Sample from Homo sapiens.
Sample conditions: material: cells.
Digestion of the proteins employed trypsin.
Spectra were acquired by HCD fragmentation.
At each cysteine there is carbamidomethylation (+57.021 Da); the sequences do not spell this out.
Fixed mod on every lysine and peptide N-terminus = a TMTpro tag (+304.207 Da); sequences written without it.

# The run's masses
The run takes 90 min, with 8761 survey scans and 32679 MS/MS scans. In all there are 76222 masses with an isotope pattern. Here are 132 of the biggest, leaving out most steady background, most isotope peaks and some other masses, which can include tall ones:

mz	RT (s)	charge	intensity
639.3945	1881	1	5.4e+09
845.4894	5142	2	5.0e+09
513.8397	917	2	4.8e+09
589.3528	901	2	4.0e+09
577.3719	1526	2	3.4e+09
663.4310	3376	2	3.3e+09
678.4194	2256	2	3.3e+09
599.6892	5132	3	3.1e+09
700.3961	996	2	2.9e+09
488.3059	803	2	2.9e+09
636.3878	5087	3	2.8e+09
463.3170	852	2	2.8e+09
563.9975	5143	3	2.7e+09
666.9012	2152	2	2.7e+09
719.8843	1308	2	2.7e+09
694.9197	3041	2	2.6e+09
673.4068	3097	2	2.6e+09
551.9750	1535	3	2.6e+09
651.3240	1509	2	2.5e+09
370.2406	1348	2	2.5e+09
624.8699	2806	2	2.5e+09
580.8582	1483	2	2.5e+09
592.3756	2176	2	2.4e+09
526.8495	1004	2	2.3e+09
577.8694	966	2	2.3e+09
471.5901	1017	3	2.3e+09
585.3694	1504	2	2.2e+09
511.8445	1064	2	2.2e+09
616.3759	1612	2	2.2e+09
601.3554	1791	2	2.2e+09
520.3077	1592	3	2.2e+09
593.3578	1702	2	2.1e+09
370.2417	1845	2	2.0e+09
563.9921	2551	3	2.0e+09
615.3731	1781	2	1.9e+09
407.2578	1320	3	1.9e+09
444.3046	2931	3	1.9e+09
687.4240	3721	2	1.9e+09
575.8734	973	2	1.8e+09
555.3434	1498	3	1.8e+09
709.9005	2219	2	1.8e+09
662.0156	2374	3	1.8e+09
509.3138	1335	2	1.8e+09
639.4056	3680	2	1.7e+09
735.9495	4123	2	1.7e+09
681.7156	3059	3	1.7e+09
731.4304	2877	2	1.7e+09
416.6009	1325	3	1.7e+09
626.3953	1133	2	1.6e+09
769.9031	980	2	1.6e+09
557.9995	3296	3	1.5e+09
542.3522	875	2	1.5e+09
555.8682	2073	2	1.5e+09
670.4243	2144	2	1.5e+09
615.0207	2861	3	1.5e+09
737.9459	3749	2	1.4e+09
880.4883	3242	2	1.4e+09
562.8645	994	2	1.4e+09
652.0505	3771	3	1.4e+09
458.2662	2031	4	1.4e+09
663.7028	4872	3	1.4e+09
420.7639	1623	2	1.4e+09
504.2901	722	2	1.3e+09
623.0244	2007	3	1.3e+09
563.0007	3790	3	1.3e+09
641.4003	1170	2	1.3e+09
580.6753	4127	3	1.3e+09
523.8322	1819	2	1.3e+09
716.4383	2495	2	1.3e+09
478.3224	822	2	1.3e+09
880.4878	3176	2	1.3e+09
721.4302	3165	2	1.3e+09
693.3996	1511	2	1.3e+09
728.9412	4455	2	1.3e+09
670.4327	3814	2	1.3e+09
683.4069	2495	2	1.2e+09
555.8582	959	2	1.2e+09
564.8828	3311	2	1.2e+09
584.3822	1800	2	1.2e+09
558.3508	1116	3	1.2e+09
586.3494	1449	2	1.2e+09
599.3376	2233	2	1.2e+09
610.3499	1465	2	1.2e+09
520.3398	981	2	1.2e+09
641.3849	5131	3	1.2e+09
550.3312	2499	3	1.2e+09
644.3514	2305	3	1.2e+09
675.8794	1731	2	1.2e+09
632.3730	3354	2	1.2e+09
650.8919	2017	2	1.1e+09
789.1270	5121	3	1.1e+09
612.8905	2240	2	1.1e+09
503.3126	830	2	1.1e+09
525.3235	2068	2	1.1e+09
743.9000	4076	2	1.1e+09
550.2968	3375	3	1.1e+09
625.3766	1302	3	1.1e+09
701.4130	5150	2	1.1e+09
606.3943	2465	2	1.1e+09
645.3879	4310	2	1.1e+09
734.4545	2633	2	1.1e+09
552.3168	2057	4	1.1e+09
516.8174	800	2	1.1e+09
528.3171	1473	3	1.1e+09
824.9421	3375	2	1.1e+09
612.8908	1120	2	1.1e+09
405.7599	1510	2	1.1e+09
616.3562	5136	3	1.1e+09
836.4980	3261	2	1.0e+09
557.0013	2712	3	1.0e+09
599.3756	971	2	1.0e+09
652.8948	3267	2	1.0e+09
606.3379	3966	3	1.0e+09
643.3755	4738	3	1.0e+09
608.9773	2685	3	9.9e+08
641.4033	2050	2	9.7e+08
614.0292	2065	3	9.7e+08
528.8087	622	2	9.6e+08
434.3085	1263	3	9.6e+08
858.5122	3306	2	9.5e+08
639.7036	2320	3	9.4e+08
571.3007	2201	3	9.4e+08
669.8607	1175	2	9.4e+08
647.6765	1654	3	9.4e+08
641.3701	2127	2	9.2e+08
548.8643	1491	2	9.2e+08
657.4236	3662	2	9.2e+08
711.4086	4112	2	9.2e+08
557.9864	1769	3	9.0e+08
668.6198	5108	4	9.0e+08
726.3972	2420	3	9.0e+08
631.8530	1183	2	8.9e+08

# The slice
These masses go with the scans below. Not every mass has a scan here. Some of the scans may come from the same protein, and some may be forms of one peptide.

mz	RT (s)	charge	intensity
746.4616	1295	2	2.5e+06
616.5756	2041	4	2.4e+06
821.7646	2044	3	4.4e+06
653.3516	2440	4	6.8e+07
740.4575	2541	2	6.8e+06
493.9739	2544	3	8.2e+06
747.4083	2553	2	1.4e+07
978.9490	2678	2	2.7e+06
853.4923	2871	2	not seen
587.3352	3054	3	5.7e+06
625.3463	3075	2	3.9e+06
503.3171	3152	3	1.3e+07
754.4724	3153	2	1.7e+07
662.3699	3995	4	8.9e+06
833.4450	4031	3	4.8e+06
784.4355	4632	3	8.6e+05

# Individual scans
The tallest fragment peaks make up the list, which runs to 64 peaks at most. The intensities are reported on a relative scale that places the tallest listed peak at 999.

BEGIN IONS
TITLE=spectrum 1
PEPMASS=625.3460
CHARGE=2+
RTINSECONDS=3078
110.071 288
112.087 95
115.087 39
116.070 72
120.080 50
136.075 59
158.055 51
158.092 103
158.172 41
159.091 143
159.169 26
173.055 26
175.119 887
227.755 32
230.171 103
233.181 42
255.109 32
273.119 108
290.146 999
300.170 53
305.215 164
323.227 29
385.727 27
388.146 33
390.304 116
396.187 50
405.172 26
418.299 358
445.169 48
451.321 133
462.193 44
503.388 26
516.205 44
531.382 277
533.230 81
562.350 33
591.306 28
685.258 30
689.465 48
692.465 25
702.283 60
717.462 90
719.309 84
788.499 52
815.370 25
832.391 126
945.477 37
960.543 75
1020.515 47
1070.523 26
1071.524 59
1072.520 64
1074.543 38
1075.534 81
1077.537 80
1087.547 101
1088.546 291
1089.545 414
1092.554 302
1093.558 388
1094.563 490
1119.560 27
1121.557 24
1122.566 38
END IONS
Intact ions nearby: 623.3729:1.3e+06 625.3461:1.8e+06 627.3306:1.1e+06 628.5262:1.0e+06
Top hit: LLWAGDDR, 99%
Source protein: WD repeat-containing protein 13 (WDR13, Q9H1Z4)
Annotation:
175.119 y1
290.146 y2
405.172 y3
462.193 y4
533.230 y5
719.309 y6
832.391 y7
418.299 b1
531.382 b2
717.462 b3
788.499 b4
960.543 b6
158.092 y1-NH3
273.119 y2-NH3
388.146 y3-NH3
445.169 y4-NH3
516.205 y5-NH3
702.283 y6-NH3
815.370 y7-NH3
390.304 a1
503.388 a2
689.465 a3
173.055 int(GD)
300.170 int(LW)
112.087 Imm-R-NH3
159.091 Imm-W
305.215 whole tag

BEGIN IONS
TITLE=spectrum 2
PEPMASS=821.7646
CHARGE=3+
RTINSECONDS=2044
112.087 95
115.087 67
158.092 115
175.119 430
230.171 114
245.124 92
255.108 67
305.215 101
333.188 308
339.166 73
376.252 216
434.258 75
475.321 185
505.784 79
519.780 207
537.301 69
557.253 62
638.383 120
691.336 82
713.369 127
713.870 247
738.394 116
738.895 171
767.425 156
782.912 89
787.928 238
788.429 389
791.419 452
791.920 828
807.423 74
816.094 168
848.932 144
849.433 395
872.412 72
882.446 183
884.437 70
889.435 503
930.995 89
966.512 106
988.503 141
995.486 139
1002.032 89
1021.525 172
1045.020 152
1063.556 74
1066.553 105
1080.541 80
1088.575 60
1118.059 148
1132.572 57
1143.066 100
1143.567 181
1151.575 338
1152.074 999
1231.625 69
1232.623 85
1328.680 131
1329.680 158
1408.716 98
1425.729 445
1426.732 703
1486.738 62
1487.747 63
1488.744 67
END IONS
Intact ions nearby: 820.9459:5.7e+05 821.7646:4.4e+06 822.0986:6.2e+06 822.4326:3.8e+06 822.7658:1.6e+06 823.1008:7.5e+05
Top hit: AVYEDRPPGSVVPTSAAEASR, 99%
Source protein: WD repeat-containing protein 13 (WDR13, Q9H1Z4)
Annotation:
175.119 y1
333.188 y3
691.336 y7
889.435 y9
988.503 y10
1231.625 y13
1328.680 y14
1425.729 y15
713.369 y15²⁺
791.419 y16²⁺
848.932 y17²⁺
376.252 b1
475.321 b2
638.383 b3
767.425 b4
882.446 b5
519.780 b6²⁺
738.394 b11²⁺
787.928 b12²⁺
158.092 y1-NH3
245.124 y2-NH3
872.412 y9-NH3
1408.716 y15-NH3
782.912 y16-NH3²⁺
1021.525 b6-NH3
816.094 prec-NH3³⁺
339.166 int(PPGS)
537.301 int(PPGSVV)
557.253 int(PTSAAE)
112.087 Imm-R-NH3
305.215 whole tag
738.895 b11²⁺+i
788.429 b12²⁺+i
791.920 y16²⁺+i
1232.623 y13+i
1329.680 y14+i
1426.732 y15+i

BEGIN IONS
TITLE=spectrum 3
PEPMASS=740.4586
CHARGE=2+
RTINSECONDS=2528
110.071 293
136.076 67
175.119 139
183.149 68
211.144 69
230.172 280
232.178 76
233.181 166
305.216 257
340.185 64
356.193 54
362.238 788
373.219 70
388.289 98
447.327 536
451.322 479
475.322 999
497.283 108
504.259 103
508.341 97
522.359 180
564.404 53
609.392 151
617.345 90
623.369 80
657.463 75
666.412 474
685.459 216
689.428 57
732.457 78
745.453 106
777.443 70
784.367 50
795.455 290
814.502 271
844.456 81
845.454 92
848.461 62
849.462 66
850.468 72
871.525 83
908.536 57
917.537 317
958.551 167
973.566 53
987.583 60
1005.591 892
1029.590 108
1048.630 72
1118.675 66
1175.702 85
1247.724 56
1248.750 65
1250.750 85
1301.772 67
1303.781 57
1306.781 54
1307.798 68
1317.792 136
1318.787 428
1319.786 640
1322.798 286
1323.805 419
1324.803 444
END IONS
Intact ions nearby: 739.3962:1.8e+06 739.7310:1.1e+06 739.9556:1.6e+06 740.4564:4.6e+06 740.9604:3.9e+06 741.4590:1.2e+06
Top hit: GLPLEGSAK, 99%
Source protein: Retinoblastoma-binding protein 5 (RBBP5, Q15291)
Annotation:
451.322 y1
522.359 y2
609.392 y3
666.412 y4
795.455 y5
908.536 y6
1005.591 y7
1118.675 y8
362.238 b1
475.322 b2
685.459 b4
814.502 b5
871.525 b6
958.551 b7
1029.590 b8
777.443 y5-H2O
987.583 y7-H2O
447.327 a2
657.463 a4
183.149 int(LP-CO)
211.144 int(LP)
340.185 int(PLE)
305.216 whole tag

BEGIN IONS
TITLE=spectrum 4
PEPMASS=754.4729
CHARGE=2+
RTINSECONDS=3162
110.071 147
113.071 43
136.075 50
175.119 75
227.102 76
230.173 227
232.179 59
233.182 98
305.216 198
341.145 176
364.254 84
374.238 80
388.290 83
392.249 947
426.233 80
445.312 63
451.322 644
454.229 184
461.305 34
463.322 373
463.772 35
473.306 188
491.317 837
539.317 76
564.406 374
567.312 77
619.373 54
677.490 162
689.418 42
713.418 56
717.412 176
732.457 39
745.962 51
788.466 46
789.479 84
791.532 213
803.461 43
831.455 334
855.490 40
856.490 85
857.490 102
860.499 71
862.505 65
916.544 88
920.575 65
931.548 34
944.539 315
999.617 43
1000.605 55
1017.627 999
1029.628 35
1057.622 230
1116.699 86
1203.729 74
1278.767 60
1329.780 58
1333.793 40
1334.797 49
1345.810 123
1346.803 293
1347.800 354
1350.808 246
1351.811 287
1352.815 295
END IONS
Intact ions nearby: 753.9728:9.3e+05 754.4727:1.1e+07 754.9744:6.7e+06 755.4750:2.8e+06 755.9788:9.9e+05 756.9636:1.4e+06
Top hit: SVPENLLK, 99%
Source protein: Aminoacyl tRNA synthase complex-interacting multifunctional protein 2 (AIMP2, Q13155)
Annotation:
451.322 y1
564.406 y2
677.490 y3
791.532 y4
920.575 y5
1017.627 y6
1116.699 y7
392.249 b1
491.317 b2
717.412 b4
831.455 b5
944.539 b6
1057.622 b7
999.617 y6-H2O
1000.605 y6-NH3
473.306 b2-H2O
364.254 a1
463.322 a2
689.418 a4
803.461 a5
916.544 a6
1029.628 a7
745.962 prec-NH3²⁺
227.102 int(PE)
341.145 int(PEN)
454.229 int(PENL)
567.312 int(PENLL)
305.216 whole tag

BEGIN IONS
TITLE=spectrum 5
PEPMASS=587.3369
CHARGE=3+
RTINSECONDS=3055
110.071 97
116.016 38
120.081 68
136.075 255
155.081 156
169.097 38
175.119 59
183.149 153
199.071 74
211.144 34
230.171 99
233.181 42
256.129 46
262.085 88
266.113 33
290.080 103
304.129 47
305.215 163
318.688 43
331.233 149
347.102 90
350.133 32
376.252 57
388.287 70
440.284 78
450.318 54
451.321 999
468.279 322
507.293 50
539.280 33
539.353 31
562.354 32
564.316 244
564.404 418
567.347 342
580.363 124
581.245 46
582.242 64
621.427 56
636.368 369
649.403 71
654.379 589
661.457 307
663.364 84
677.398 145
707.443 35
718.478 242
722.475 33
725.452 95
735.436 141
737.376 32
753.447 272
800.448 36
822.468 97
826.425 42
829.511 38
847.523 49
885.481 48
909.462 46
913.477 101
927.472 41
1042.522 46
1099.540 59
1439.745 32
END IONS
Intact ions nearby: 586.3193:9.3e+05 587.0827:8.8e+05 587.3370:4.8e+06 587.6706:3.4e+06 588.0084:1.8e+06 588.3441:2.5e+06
Top hit: YVSVCEGPLK, 99%
Source protein: RAB7A-interacting MON1-CCZ1 complex subunit 1 (RIMOC1, A6NDU8)
Annotation:
451.321 y1
564.404 y2
661.457 y3
331.233 y3²⁺
718.478 y4
847.523 y5
468.279 b1
567.347 b2
654.379 b3
753.447 b4
913.477 b5
1042.522 b6
1099.540 b7
829.511 y5-H2O
636.368 b3-H2O
735.436 b4-H2O
440.284 a1
539.353 a2
725.452 a4
885.481 a5
155.081 int(GP)
183.149 int(PL-CO)
211.144 int(PL)
262.085 int(CE-CO)
290.080 int(CE)
347.102 int(CEG)
136.075 Imm-Y
305.215 whole tag

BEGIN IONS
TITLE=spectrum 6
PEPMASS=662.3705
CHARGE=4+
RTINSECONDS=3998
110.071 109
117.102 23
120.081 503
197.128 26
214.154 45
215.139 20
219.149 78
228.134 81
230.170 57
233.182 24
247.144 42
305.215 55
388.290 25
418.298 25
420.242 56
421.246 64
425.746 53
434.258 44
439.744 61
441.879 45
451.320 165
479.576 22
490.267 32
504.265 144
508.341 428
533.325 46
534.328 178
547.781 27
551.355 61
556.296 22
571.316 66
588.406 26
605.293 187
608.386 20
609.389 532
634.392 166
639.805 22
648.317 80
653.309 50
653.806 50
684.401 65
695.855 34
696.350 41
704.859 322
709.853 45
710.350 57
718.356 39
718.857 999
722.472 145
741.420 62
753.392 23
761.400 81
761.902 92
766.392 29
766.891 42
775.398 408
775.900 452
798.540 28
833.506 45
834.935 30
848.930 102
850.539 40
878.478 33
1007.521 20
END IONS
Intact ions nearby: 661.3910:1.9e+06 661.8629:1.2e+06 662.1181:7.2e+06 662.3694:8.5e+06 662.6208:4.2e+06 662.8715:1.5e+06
Top hit: EHLGHESDNLLFVQITGK isolated at M+1, 99%
Source protein: Anamorsin (CIAPIN1, Q6FI81)
Annotation:
451.320 y1
508.341 y2
609.389 y3
722.472 y4
850.539 y5
434.258 b1
571.316 b2
684.401 b3
741.420 b4
878.478 b5
439.744 b5²⁺
1007.521 b6
504.265 b6²⁺
547.781 b7²⁺
605.293 b8²⁺
441.879 b9³⁺
718.857 b10²⁺
479.576 b10³⁺
775.398 b11²⁺
848.930 b12²⁺
833.506 y5-NH3
653.309 b9-H2O²⁺
653.806 b9-NH3²⁺
709.853 b10-H2O²⁺
710.350 b10-NH3²⁺
766.392 b11-H2O²⁺
766.891 b11-NH3²⁺
197.128 int(IT-H2O)
215.139 int(IT)
219.149 int(FV-CO)
228.134 int(NL)
247.144 int(FV)
110.071 Imm-H
120.081 Imm-F
305.215 whole tag
775.900 b11²⁺+i

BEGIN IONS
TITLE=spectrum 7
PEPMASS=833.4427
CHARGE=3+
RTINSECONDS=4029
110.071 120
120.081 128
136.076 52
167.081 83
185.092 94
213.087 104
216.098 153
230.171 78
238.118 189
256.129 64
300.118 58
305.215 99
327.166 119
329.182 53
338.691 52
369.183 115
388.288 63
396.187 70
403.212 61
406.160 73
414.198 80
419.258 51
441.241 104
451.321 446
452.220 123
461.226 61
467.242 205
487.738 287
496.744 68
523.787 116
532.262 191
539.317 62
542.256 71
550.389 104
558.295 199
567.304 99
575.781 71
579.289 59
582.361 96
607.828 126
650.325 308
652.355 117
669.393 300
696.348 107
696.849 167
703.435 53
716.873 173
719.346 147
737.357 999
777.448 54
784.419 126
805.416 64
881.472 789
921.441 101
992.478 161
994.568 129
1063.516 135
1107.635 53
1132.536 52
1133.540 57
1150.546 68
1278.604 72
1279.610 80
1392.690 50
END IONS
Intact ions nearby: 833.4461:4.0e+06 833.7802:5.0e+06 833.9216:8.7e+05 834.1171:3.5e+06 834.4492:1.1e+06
Top hit: NCASPSAASQLILPDSMK, 99%
Source protein: Protein transport protein Sec24D (SEC24D, O94855)
Annotation:
451.321 y1
582.361 y2
669.393 y3
784.419 y4
881.472 y5
441.241 y5²⁺
1107.635 y7
419.258 b1
579.289 b2
650.325 b3
737.357 b4
921.441 b6
992.478 b7
1063.516 b8
1150.546 b9
1278.604 b10
719.346 b4-H2O
1132.536 b9-H2O
167.081 int(SP-H2O)
185.092 int(SP)
213.087 int(PD)
216.098 int(SQ)
238.118 int(ASP-H2O)
256.129 int(ASP)
300.118 int(PDS)
327.166 int(PSAA)
329.182 int(SQL)
414.198 int(PSAAS)
542.256 int(PSAASQ)
305.215 whole tag
1133.540 b9-H2O+i
1279.610 b10+i

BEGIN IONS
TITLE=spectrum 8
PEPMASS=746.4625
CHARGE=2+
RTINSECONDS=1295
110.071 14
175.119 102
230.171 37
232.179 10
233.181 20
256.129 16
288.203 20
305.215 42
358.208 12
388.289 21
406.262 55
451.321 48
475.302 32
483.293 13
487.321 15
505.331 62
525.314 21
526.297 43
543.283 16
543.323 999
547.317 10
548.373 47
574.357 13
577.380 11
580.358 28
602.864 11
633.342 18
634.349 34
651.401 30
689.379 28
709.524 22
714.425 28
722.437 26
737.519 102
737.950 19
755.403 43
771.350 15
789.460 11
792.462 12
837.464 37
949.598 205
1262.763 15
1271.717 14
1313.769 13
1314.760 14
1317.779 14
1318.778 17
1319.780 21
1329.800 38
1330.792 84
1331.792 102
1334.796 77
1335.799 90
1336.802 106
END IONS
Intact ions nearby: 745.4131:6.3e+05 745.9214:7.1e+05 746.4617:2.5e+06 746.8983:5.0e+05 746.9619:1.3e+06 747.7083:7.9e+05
Top hit: KPDPASLR, 55%
Source protein: Anamorsin (CIAPIN1, Q6FI81), if the peptide is right
Annotation:
175.119 y1
288.203 y2
543.323 y5
755.403 y7
737.519 b1
949.598 b3
602.864 b6²⁺
358.208 y3-NH3
525.314 y5-H2O
526.297 y5-NH3
709.524 a1
737.950 prec-NH3²⁺
256.129 int(PAS)
305.215 whole tag

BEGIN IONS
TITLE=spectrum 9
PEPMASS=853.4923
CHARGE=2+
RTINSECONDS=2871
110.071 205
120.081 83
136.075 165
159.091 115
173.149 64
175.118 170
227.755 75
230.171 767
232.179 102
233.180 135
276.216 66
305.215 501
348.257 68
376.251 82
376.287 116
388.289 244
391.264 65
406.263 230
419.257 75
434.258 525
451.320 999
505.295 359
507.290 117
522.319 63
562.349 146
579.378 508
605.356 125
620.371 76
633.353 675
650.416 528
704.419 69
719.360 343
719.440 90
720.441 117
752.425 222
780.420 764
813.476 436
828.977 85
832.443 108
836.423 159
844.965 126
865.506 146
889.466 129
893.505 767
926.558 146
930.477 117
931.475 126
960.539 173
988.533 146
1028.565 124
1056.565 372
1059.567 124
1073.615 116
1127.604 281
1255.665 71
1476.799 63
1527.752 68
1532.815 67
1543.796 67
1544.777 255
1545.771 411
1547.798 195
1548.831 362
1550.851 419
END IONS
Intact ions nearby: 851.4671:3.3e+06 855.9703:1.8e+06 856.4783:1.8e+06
Top hit: EAQFLYAQK, 99%
Source protein: AT-rich interactive domain-containing protein 3B (ARID3B, Q8IVW6)
Annotation:
451.320 y1
579.378 y2
650.416 y3
813.476 y4
926.558 y5
434.258 b1
505.295 b2
633.353 b3
780.420 b4
893.505 b5
1056.565 b6
1127.604 b7
1255.665 b8
562.349 y2-NH3
406.263 a1
605.356 a3
752.425 a4
865.506 a5
120.081 Imm-F
136.075 Imm-Y
305.215 whole tag

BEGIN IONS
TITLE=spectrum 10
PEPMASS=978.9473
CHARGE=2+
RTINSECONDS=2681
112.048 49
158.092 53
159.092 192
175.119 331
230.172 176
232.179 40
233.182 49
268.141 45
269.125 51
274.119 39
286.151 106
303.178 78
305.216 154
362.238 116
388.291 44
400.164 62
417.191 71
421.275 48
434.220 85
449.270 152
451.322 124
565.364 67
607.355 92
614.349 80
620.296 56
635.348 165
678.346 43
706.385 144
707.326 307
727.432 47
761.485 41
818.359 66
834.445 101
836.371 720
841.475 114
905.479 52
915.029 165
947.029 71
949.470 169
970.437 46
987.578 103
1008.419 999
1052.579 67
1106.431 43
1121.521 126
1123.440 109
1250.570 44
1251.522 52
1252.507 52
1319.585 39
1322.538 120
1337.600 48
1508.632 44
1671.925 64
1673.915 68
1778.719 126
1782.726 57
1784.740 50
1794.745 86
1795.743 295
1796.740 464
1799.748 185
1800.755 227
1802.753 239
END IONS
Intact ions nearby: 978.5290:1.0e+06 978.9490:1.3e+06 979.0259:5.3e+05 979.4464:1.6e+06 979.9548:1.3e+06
Top hit: GSWAQDGDESWMQR, 99%
Source protein: Lysine-specific demethylase 2A (KDM2A, Q9Y2K7)
Annotation:
175.119 y1
303.178 y2
434.220 y3
620.296 y4
707.326 y5
836.371 y6
1008.419 y8
1123.440 y9
1251.522 y10
1322.538 y11
1508.632 y12
362.238 b1
449.270 b2
635.348 b3
706.385 b4
834.445 b5
949.470 b6
1121.521 b8
1250.570 b9
1337.600 b10
158.092 y1-NH3
286.151 y2-NH3
417.191 y3-NH3
818.359 y6-H2O
1106.431 y9-NH3
1319.585 b10-H2O
421.275 a2
607.355 a3
970.437 prec-NH3²⁺
274.119 int(SW)
159.092 Imm-W
305.216 whole tag

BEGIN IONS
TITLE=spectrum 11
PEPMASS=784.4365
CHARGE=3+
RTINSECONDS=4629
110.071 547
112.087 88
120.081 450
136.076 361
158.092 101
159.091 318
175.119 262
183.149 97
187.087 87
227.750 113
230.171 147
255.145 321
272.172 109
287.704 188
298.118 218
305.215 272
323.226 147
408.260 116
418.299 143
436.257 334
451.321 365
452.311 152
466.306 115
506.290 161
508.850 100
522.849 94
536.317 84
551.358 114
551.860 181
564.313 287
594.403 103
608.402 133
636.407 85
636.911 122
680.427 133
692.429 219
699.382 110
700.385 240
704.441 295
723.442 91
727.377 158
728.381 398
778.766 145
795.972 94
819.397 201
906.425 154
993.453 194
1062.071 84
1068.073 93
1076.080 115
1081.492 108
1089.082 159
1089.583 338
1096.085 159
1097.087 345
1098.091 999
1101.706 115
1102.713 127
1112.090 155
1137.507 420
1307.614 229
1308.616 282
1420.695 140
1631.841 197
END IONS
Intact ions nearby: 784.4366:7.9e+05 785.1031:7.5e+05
Top hit: IRFPILGLGSSSGTNTSSPR, 99%
Source protein: AT-rich interactive domain-containing protein 3B (ARID3B, Q8IVW6)
Annotation:
175.119 y1
272.172 y2
819.397 y8
906.425 y9
993.453 y10
1137.507 y12
1307.614 y14
1420.695 y15
418.299 b1
287.704 b2²⁺
466.306 b5²⁺
522.849 b6²⁺
1101.706 b7
551.358 b7²⁺
636.407 b9²⁺
723.442 b11²⁺
1089.082 b19²⁺
158.092 y1-NH3
255.145 y2-NH3
704.441 b3-NH3
778.766 prec-NH3³⁺
112.087 Imm-R-NH3
120.081 Imm-F
305.215 whole tag
636.911 b9²⁺+i
1089.583 b19²⁺+i
1102.713 b7+i
1308.616 y14+i

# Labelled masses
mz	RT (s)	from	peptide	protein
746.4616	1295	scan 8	KPDPASLR (uncertain)	CIAPIN1, if the peptide is right
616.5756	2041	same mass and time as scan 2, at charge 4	AVYEDRPPGSVVPTSAAEASR	WDR13
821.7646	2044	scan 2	AVYEDRPPGSVVPTSAAEASR	WDR13
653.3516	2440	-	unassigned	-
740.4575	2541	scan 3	GLPLEGSAK	RBBP5
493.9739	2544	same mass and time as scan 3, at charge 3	GLPLEGSAK	RBBP5
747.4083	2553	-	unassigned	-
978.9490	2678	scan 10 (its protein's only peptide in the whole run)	GSWAQDGDESWMQR	KDM2A (rests on one peptide)
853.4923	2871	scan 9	EAQFLYAQK	ARID3B
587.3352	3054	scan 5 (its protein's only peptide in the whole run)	YVSVCEGPLK	RIMOC1 (rests on one peptide)
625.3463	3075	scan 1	LLWAGDDR	WDR13
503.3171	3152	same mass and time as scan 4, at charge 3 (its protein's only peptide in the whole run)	SVPENLLK	AIMP2 (rests on one peptide)
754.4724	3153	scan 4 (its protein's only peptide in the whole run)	SVPENLLK	AIMP2 (rests on one peptide)
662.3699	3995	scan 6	EHLGHESDNLLFVQITGK isolated at M+1	CIAPIN1
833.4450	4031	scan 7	NCASPSAASQLILPDSMK	SEC24D
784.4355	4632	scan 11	IRFPILGLGSSSGTNTSSPR	ARID3B

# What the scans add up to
- Scans 1 and 2: 2 peptides of WD repeat-containing protein 13 (WDR13, Q9H1Z4). These scans cover residues 126-146 and 318-325 of its 485 residues.
- Scans 9 and 11: 2 peptides of AT-rich interactive domain-containing protein 3B (ARID3B, Q8IVW6). These scans cover residues 37-45 and 360-379 of its 561 residues.